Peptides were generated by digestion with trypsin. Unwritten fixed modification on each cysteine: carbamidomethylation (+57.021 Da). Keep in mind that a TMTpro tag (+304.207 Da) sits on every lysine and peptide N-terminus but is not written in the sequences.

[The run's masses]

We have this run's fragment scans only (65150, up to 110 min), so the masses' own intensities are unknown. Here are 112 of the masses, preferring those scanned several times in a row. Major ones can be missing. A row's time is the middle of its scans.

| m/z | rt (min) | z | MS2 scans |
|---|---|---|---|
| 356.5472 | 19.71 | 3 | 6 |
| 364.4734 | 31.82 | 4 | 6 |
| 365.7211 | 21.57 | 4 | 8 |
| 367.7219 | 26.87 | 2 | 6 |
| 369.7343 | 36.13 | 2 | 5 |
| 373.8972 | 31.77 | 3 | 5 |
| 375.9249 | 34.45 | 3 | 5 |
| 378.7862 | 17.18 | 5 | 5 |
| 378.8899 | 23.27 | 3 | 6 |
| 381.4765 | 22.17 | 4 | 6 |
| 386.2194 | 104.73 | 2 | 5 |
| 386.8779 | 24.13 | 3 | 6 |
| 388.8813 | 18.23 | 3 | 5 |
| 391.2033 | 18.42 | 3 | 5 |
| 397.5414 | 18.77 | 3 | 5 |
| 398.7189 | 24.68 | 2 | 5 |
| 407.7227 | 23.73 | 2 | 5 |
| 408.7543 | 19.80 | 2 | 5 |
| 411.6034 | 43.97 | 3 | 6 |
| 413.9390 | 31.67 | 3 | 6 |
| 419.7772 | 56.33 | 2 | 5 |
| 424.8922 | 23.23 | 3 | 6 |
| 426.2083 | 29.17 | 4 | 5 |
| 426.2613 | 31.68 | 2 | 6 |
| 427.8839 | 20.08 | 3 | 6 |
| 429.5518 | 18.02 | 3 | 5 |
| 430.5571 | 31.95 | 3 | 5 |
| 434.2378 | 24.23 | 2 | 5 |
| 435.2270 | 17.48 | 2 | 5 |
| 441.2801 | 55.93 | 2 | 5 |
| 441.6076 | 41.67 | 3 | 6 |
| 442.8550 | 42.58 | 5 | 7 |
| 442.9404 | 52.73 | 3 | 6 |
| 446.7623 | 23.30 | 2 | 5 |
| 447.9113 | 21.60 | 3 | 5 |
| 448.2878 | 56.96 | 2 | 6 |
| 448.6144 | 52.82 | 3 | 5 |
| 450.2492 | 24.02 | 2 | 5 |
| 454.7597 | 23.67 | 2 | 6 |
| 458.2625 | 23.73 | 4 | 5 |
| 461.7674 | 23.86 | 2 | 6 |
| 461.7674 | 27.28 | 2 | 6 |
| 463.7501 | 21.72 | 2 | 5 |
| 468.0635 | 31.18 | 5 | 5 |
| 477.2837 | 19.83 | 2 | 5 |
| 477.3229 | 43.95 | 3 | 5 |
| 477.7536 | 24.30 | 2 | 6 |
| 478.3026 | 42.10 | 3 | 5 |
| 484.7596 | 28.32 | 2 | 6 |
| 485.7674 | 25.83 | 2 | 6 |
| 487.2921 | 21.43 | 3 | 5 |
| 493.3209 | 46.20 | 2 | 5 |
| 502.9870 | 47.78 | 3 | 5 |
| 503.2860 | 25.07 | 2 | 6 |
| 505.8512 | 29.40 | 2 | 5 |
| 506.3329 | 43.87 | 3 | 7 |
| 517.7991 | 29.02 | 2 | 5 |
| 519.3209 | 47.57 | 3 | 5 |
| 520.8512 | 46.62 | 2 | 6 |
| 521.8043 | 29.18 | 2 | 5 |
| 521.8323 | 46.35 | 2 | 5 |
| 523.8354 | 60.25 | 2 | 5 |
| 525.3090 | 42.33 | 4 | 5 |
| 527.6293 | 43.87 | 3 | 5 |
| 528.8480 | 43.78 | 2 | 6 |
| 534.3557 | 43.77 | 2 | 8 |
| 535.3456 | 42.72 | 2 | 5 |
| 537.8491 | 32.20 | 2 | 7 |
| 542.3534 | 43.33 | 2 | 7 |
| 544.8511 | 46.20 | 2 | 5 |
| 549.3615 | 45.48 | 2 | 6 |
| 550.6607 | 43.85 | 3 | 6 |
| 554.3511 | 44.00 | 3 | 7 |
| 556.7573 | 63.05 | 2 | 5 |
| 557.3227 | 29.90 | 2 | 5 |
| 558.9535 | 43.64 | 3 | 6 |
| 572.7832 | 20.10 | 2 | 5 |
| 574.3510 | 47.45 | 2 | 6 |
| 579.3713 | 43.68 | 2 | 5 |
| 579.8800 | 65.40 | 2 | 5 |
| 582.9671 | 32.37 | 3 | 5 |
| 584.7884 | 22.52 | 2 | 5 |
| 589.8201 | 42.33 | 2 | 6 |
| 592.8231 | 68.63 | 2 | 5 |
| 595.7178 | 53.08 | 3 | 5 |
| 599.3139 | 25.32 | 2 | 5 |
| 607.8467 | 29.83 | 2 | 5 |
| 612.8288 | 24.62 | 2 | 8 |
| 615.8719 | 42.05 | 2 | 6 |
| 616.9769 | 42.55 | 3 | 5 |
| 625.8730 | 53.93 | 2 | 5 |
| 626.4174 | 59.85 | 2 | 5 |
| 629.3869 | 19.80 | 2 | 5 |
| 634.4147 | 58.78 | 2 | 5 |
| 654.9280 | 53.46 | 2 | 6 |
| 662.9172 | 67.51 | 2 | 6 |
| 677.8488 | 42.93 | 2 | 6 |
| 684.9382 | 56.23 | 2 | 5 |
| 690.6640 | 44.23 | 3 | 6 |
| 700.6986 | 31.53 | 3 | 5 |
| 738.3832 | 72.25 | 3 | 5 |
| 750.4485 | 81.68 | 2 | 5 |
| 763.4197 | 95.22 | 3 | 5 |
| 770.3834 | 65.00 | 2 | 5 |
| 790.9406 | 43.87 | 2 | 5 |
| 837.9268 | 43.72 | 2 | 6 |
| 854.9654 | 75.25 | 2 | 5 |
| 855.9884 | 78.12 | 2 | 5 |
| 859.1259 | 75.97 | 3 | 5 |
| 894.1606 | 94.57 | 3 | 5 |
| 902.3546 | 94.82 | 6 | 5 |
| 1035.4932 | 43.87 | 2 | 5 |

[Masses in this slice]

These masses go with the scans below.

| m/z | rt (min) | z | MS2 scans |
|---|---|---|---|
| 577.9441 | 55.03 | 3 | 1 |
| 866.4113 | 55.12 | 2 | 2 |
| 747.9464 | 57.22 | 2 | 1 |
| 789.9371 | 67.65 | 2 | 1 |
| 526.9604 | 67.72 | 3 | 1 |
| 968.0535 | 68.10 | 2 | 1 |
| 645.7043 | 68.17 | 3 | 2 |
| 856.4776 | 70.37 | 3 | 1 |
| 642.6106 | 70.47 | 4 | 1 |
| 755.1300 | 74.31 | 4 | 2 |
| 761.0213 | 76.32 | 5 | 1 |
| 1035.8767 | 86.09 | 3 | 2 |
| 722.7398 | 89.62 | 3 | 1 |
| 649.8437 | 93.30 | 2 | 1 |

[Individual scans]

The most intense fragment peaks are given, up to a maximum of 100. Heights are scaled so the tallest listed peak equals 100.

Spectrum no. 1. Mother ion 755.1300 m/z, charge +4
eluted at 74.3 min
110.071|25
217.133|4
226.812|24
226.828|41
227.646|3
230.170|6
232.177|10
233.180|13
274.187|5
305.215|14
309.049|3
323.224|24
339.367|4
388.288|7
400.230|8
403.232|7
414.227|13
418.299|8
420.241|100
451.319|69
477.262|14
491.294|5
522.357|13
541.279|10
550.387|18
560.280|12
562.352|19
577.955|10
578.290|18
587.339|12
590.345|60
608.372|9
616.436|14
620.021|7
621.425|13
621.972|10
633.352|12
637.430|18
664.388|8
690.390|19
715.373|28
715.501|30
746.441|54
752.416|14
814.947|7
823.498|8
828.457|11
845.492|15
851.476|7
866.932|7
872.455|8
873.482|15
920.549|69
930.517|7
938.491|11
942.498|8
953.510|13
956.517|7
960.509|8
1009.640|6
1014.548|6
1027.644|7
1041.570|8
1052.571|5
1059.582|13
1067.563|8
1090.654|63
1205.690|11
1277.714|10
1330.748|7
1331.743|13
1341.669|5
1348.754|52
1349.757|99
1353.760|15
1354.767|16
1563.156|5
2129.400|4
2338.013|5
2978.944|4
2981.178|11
Fragment matches: 110.071 [immonium H], 274.187 [y2], 305.215 [tag ion], 403.232 [y3], 414.227 [b4^2+], 491.294 [b1], 560.280 [b6^2+], 577.955 [b11^3+], 578.290 [b11^3+ M+1], 690.390 [b3], 715.373 [y7], 828.457 [y8], 956.517 [y9]
Candidates:
1. WAQHYEFLSHQMAQQLGGPTEVR [90%]
Another precursor seems to contribute: DGLPWSVK (2+), giving 451.319 [y1], 477.262 [b2], 550.387 [y2], 590.345 [b3], 823.498 [y4], 873.482 [b5], 920.549 [y5], 960.509 [b6], 1059.582 [b7], 1090.654 [y7]

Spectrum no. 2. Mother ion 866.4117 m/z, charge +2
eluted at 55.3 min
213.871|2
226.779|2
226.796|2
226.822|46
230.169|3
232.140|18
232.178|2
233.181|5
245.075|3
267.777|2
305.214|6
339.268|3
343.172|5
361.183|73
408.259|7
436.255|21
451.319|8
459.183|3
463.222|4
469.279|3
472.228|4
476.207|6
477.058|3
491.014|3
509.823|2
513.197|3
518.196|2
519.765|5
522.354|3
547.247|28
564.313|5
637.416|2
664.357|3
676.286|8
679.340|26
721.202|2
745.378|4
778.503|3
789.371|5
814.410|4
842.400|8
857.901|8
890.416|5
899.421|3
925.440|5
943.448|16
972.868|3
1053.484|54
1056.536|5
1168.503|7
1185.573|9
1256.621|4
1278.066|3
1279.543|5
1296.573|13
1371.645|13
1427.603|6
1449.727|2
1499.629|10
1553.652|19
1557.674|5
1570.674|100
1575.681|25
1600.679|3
Fragment matches: 232.140 [y2], 245.075 [int. DE], 305.214 [tag ion], 343.172 [y3-H2O], 361.183 [y3], 408.259 [a1], 436.255 [b1], 459.183 [y4-NH3], 476.207 [y4], 547.247 [y5], 564.313 [b2], 676.286 [y6], 679.340 [b3], 789.371 [y7], 814.410 [a4], 842.400 [b4], 857.901 [parent-NH3^2+], 890.416 [y8], 925.440 [b5-H2O], 943.448 [b5], 1053.484 [y9], 1056.536 [b6], 1168.503 [y10], 1185.573 [b7], 1256.621 [b8], 1279.543 [y11-NH3], 1296.573 [y11], 1371.645 [b9]
Candidates:
1. MQDYTLEADEGR [99%]

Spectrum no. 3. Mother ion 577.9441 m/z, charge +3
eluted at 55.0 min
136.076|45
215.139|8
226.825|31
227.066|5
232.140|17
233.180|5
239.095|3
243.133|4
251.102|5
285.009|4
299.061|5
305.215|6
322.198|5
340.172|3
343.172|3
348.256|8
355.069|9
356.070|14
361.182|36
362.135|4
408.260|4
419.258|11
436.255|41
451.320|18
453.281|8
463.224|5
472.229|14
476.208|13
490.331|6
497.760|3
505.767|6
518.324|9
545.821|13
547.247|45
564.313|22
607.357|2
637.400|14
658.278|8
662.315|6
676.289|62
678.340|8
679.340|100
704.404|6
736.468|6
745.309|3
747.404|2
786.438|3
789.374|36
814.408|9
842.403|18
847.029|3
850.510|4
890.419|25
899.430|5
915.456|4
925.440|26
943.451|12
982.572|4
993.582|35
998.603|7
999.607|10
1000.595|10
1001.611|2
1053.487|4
Same neutral mass as scan 2, at another charge and at about the same time. Recurring here: that scan's y2, y3, y4, y5, y6, y7, y8 and y9.
Fragment matches: 136.076 [immonium Y], 215.139 [int. TL], 232.140 [y2], 243.133 [int. LE], 305.215 [tag ion], 343.172 [y3-H2O], 361.182 [y3], 408.260 [a1], 436.255 [b1], 476.208 [y4], 547.247 [y5], 564.313 [b2], 658.278 [y6-H2O], 662.315 [b3-NH3], 676.289 [y6], 679.340 [b3], 789.374 [y7], 814.408 [a4], 842.403 [b4], 890.419 [y8], 915.456 [a5], 925.440 [b5-H2O], 943.451 [b5], 1053.487 [y9]
Candidates:
1. MQDYTLEADEGR [95%]

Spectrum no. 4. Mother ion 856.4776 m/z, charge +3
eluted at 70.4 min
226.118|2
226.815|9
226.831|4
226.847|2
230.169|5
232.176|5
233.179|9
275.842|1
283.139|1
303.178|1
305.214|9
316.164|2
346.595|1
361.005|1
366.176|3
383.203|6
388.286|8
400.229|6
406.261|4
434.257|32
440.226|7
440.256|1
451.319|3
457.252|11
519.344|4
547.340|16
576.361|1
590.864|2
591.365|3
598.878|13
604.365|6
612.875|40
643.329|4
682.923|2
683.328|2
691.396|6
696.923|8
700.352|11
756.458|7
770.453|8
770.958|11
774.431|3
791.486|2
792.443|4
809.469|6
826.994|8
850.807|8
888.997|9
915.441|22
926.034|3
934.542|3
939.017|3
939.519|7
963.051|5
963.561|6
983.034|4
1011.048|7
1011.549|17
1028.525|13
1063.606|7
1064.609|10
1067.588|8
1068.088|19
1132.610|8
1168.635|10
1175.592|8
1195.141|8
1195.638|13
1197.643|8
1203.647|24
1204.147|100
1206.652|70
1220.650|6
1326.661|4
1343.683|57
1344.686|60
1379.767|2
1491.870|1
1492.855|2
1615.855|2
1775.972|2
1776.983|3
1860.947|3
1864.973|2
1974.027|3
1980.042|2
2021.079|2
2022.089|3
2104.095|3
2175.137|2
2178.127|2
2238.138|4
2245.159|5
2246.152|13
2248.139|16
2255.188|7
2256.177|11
Fragment matches: 283.139 [int. GPQ], 303.178 [y2], 305.214 [tag ion], 316.164 [int. PAF], 383.203 [y3-NH3], 400.229 [y3], 406.261 [a1], 434.257 [b1], 440.226 [y4-NH3], 457.252 [y4], 519.344 [a2], 547.340 [b2], 576.361 [a3], 604.365 [b3], 612.875 [b6^2+], 643.329 [y5], 683.328 [y6-NH3], 691.396 [b4], 696.923 [b8^2+], 700.352 [y6], 770.453 [b9^2+], 770.958 [b9^2+ M+1], 774.431 [b5-H2O], 792.443 [b5], 826.994 [b10^2+], 850.807 [parent-NH3^3+], 915.441 [y8], 926.034 [b12-NH3^2+], 934.542 [b12^2+], 939.017 [y14^2+], 939.519 [y14^2+ M+1], 963.051 [b13^2+], 963.561 [b13^2+ M+1], 1011.048 [y16^2+], 1011.549 [y16^2+ M+1], 1028.525 [y9], 1067.588 [y17^2+], 1068.088 [y17^2+ M+1], 1175.592 [y10], 1326.661 [y12-NH3], 1343.683 [y12], 1344.686 [y12 M+1], 1775.972 [y13], 1776.983 [y13 M+1], 2021.079 [y16], 2022.089 [y16 M+1]
Candidates:
1. EIGSTKPAFISQGWGPQR [99%]

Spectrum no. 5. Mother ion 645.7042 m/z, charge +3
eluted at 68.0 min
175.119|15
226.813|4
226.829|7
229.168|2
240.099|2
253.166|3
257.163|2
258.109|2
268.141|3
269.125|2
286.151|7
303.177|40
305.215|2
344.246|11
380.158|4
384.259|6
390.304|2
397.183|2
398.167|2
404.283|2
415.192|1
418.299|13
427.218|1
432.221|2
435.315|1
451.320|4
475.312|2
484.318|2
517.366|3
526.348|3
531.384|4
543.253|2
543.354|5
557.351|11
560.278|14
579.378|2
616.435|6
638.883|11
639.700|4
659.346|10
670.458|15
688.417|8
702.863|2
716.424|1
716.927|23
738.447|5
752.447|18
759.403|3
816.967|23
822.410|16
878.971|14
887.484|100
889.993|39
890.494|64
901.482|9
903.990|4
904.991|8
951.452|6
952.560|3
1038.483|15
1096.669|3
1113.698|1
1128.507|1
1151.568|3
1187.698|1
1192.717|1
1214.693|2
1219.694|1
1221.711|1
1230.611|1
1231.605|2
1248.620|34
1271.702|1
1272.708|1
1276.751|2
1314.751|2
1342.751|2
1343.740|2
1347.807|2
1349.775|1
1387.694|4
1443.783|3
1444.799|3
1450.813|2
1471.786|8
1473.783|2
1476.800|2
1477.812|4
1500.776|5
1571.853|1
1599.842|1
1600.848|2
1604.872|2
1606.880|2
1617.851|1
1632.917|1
Fragment matches: 175.119 [y1], 240.099 [int. EQ-H2O], 258.109 [int. EQ], 286.151 [y2-NH3], 303.177 [y2], 305.215 [tag ion], 344.246 [b3^2+], 384.259 [b4-NH3^2+], 390.304 [a1], 415.192 [y3-NH3], 418.299 [b1], 427.218 [int. PLSE], 432.221 [y3], 484.318 [b6-NH3^2+], 531.384 [b2], 543.253 [y5-NH3], 557.351 [b7^2+], 560.278 [y5], 638.883 [b8^2+], 639.700 [parent-H2O^3+], 659.346 [y6], 670.458 [b3-NH3], 688.417 [b9^2+], 702.863 [y12^2+], 716.927 [b10^2+], 752.447 [b11^2+], 759.403 [y13^2+], 816.967 [b12^2+], 822.410 [y7], 951.452 [y8], 1038.483 [y9], 1096.669 [b7-NH3], 1113.698 [b7], 1151.568 [y10], 1230.611 [y11-H2O], 1231.605 [y11-NH3], 1248.620 [y11], 1276.751 [b8], 1387.694 [y12-NH3], 1500.776 [y13-NH3], 1632.917 [b12]
Candidates:
1. IIRPLSEYVGAEQR [99%]

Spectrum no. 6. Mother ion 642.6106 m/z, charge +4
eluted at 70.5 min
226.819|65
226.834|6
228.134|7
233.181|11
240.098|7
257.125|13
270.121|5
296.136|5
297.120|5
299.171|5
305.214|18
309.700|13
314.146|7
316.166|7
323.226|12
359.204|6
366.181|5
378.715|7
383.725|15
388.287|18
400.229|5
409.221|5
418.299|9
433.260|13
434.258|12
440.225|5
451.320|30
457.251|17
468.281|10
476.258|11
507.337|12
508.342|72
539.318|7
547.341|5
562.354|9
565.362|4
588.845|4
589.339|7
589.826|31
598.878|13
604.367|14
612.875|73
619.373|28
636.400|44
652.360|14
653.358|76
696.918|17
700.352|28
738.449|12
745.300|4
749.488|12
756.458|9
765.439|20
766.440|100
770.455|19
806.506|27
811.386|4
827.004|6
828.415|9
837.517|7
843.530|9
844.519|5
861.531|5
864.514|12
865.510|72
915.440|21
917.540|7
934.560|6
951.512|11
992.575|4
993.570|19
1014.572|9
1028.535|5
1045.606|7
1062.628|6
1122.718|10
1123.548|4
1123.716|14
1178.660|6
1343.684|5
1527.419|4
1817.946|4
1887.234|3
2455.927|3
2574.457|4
Same neutral mass as scan 4, in a different charge state and at about the same time. Shared peaks include scan 4's b10^2+, b12^2+, y3, y4, y6, y8, y9 and y12.
Fragment matches: 305.214 [tag ion], 400.229 [y3], 434.258 [b1], 440.225 [y4-NH3], 457.251 [y4], 547.341 [b2], 604.367 [b3], 612.875 [b6^2+], 696.918 [b8^2+], 700.352 [y6], 770.455 [b9^2+], 811.386 [y7-NH3], 827.004 [b10^2+], 828.415 [y7], 915.440 [y8], 934.560 [b12^2+], 1028.535 [y9], 1343.684 [y12]
Candidates:
1. EIGSTKPAFISQGWGPQR [99%]
Another precursor seems to contribute: YANLVQQGLQGK (3+), giving 451.320 [y1], 508.342 [y2], 539.318 [b2], 636.400 [y3], 653.358 [b3], 749.488 [y4], 766.440 [b4], 806.506 [y5], 865.510 [b5], 993.570 [b6], 1062.628 [y7]

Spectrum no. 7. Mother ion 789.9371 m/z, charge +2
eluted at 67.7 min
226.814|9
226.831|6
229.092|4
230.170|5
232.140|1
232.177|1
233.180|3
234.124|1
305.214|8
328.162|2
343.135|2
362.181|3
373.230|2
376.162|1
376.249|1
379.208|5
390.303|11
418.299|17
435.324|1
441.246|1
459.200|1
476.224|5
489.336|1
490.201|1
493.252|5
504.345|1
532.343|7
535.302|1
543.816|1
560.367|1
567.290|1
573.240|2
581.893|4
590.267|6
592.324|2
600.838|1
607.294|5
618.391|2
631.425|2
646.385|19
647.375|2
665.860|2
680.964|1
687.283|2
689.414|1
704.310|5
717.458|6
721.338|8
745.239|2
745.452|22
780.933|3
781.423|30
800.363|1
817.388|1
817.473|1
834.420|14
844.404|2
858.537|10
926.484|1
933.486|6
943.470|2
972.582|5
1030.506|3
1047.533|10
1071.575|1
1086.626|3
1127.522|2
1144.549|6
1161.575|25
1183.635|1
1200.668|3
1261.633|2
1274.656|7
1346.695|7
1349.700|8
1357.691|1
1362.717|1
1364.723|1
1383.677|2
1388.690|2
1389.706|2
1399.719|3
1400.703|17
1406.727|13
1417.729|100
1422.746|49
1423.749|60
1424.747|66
Fragment matches: 232.140 [y2], 305.214 [tag ion], 328.162 [int. NNV], 343.135 [int. NNN], 362.181 [y3-NH3], 376.162 [int. NNF], 379.208 [y3], 390.303 [a1], 418.299 [b1], 441.246 [int. NNVL], 476.224 [y4-NH3], 490.201 [int. NNNF], 493.252 [y4], 504.345 [a2], 532.343 [b2], 590.267 [y5-NH3], 607.294 [y5], 618.391 [a3], 646.385 [b3], 704.310 [y6-NH3], 717.458 [a4], 721.338 [y6], 745.452 [b4], 780.933 [parent-H2O^2+], 781.423 [parent-NH3^2+], 817.388 [y7-NH3], 834.420 [y7], 858.537 [b5], 933.486 [y8], 972.582 [b6], 1030.506 [y9-NH3], 1047.533 [y9], 1086.626 [b7], 1144.549 [y10-NH3], 1161.575 [y10], 1183.635 [b8-NH3], 1200.668 [b8]
Candidates:
1. LNNVLNNNFGR [99%]

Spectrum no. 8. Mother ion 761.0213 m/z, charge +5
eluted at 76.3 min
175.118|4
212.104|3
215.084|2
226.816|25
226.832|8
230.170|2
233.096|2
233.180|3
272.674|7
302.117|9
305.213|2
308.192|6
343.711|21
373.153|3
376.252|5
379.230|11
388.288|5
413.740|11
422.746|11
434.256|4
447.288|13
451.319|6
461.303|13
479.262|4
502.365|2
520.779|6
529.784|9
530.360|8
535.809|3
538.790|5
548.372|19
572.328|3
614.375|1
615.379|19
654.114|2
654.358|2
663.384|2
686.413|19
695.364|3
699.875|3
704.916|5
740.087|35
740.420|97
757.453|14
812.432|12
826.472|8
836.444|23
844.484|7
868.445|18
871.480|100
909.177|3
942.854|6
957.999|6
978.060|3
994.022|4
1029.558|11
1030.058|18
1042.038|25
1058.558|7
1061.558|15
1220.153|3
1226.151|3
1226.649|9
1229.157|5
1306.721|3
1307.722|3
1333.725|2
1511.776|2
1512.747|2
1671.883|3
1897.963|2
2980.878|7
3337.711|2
Fragment matches: 175.118 [y1], 305.213 [tag ion], 376.252 [b1], 447.288 [b2], 535.809 [y9^2+], 572.328 [y5-NH3], 615.379 [b4], 686.413 [b5], 699.875 [y13^2+], 757.453 [b6], 812.432 [y16^2+], 826.472 [b7-H2O], 844.484 [b7], 871.480 [y22^3+], 909.177 [y23^3+], 942.854 [y24^3+], 957.999 [y18^2+], 1042.038 [y20^2+], 1058.558 [b9-H2O], 1306.721 [y22^2+], 1897.963 [y18-NH3]
Candidates:
1. AAPAAASMTIPKPAYQGPAGAAEERVPMIGIR [98%]

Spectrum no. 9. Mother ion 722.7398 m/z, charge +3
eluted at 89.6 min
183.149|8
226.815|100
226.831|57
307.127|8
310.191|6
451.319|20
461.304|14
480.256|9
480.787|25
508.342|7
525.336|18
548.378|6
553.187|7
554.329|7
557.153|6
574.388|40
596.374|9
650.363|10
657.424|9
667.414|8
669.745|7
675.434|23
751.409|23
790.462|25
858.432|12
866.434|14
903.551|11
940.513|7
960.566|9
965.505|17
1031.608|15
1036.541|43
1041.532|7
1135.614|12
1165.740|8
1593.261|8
Fragment matches: 461.304 [b2], 480.256 [y4], 574.388 [b3], 650.363 [y6], 657.424 [b4-H2O], 675.434 [b4], 751.409 [y7], 790.462 [b5], 866.434 [y8], 903.551 [b6], 960.566 [b7], 965.505 [y9], 1031.608 [b8], 1036.541 [y10], 1135.614 [y11]
Candidates:
1. GVLTN[+0.9840]LGAVAVDTGIFTGR [99%]

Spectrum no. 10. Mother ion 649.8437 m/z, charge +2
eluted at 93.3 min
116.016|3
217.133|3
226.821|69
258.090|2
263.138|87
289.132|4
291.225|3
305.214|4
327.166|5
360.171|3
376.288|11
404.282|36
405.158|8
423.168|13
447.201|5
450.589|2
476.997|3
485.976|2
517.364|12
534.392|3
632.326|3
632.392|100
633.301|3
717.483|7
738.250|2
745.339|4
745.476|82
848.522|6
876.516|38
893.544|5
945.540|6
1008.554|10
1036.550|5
Fragment matches: 258.090 [int. CP], 263.138 [y2], 305.214 [tag ion], 376.288 [a1], 404.282 [b1], 405.158 [y3-H2O], 423.168 [y3], 517.364 [b2], 632.392 [b3], 717.483 [a4], 745.476 [b4], 848.522 [a5], 876.516 [b5], 1008.554 [a6], 1036.550 [b6]
Candidates:
1. VIDLMCPF [99%]

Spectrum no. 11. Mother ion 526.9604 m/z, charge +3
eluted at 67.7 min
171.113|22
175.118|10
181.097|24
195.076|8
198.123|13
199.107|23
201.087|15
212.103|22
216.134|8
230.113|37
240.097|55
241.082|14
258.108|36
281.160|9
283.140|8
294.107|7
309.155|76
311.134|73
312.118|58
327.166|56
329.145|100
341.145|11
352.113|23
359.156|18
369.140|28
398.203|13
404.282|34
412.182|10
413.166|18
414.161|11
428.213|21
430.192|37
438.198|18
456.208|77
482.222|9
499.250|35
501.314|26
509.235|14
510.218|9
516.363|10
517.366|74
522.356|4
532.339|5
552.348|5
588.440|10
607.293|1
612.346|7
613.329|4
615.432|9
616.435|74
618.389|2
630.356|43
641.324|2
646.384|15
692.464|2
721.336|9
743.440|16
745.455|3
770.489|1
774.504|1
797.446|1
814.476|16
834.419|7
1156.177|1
Same neutral mass as scan 7, at another charge and at about the same time. The peaks in common include scan 7's b2, b3, b4, y5, y6 and y7.
Fragment matches: 175.118 [y1], 532.339 [b2], 607.293 [y5], 618.389 [a3], 646.384 [b3], 721.336 [y6], 745.455 [b4], 834.419 [y7]
Candidates:
1. LNNVLNNNFGR [90%]

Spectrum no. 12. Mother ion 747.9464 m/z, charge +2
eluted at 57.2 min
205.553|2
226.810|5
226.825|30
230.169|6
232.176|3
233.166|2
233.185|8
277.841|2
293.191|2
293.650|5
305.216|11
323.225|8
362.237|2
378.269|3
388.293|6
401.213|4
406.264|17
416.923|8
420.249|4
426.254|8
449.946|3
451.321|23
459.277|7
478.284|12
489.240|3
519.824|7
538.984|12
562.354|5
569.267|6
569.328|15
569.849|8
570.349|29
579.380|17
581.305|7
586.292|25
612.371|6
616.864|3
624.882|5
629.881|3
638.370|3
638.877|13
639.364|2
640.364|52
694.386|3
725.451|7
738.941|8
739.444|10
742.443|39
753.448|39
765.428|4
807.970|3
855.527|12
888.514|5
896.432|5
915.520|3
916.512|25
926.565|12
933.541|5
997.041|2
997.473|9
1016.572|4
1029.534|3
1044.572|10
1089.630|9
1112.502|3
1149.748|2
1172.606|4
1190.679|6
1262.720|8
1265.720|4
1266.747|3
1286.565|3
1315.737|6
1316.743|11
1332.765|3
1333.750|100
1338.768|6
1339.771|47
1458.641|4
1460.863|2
Fragment matches: 305.216 [tag ion], 378.269 [a1], 406.264 [b1], 451.321 [y1], 562.354 [y2-NH3], 569.328 [b2], 579.380 [y2], 612.371 [a3], 640.364 [b3], 725.451 [a4], 738.941 [parent-H2O^2+], 739.444 [parent-H2O^2+ M+1], 742.443 [y3], 753.448 [b4], 855.527 [y4], 888.514 [a5], 916.512 [b5], 926.565 [y5], 1016.572 [a6], 1044.572 [b6], 1089.630 [y6]
Candidates:
1. TYAIYQK [99%]

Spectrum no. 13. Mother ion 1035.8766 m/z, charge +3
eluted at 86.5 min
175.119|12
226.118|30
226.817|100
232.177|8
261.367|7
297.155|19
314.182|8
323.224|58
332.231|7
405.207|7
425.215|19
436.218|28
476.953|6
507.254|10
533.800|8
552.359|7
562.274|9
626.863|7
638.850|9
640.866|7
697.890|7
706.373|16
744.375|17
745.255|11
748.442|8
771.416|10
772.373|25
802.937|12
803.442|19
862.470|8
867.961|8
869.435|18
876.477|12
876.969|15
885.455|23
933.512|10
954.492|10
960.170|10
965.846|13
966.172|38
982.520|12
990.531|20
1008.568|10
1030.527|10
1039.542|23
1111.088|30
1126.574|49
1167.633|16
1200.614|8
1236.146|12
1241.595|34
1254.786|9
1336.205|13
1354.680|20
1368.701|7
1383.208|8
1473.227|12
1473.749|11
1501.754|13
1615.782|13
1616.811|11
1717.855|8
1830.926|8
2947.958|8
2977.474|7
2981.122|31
Fragment matches: 175.119 [y1], 297.155 [int. PQA], 405.207 [y3], 638.850 [b9^2+], 706.373 [y6], 802.937 [b12^2+], 803.442 [b12^2+ M+1], 867.961 [b13-NH3^2+], 869.435 [y7], 876.477 [b13^2+], 982.520 [y8], 990.531 [b15^2+], 1039.542 [y9], 1126.574 [y10], 1200.614 [b19^2+], 1241.595 [y11], 1354.680 [y12], 1501.754 [y13], 1615.782 [y14]
Candidates:
1. QVPQAQ[-17.0265]HISLTNFLDSGLYTSLTER [25%]
2. Q[-17.0265]VPQAQHISLTNFLDSGLYTSLTER [25%]
3. QVPQ[-17.0265]AQHISLTNFLDSGLYTSLTER [25%]
Localization is not certain.

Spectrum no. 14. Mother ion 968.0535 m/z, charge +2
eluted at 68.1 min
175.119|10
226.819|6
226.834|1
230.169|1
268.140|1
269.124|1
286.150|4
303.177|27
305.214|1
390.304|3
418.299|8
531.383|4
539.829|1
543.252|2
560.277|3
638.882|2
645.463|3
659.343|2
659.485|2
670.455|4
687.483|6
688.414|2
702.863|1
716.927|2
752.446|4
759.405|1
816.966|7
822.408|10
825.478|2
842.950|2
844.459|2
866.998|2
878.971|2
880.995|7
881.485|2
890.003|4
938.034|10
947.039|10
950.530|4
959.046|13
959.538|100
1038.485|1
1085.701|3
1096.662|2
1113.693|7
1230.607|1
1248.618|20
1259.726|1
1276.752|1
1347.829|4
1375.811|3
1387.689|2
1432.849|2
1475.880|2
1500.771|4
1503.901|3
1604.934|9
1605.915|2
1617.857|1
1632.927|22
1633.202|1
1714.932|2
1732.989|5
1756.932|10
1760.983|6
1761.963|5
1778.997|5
Same neutral mass as scan 5, in a different charge state and at about the same time. Shared peaks include scan 5's y2, y5, y6, y7, y9, y11, y12^2+ and y13^2+.
Fragment matches: 175.119 [y1], 286.150 [y2-NH3], 303.177 [y2], 305.214 [tag ion], 390.304 [a1], 418.299 [b1], 531.383 [b2], 543.252 [y5-NH3], 560.277 [y5], 638.882 [b8^2+], 659.343 [y6], 659.485 [a3], 670.455 [b3-NH3], 687.483 [b3], 688.414 [b9^2+], 702.863 [y12^2+], 716.927 [b10^2+], 752.446 [b11^2+], 759.405 [y13^2+], 816.966 [b12^2+], 822.408 [y7], 880.995 [b13^2+], 959.046 [parent-H2O^2+], 959.538 [parent-NH3^2+], 1038.485 [y9], 1085.701 [a7], 1096.662 [b7-NH3], 1113.693 [b7], 1230.607 [y11-H2O], 1248.618 [y11], 1259.726 [b8-NH3], 1276.752 [b8], 1387.689 [y12-NH3], 1432.849 [b10], 1500.771 [y13-NH3], 1604.934 [a12], 1632.927 [b12], 1732.989 [a13], 1760.983 [b13]
Candidates:
1. IIRPLSEYVGAEQR [99%]

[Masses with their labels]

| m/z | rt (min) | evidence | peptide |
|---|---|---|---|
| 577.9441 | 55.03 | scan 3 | MQDYTLEADEGR |
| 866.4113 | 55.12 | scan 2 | MQDYTLEADEGR |
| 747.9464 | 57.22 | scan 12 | TYAIYQK |
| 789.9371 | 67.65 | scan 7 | LNNVLNNNFGR |
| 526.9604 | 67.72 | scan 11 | LNNVLNNNFGR |
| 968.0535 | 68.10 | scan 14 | IIRPLSEYVGAEQR |
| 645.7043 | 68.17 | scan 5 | IIRPLSEYVGAEQR |
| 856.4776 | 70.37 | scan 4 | EIGSTKPAFISQGWGPQR |
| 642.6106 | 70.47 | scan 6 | EIGSTKPAFISQGWGPQR |
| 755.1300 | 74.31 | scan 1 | WAQHYEFLSHQMAQQLGGPTEVR |
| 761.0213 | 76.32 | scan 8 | AAPAAASMTIPKPAYQGPAGAAEERVPMIGIR |
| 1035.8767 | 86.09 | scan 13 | QVPQAQ[-17.0265]HISLTNFLDSGLYTSLTER (only a guess) |
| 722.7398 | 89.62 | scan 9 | GVLTN[+0.9840]LGAVAVDTGIFTGR |
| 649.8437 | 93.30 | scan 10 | VIDLMCPF |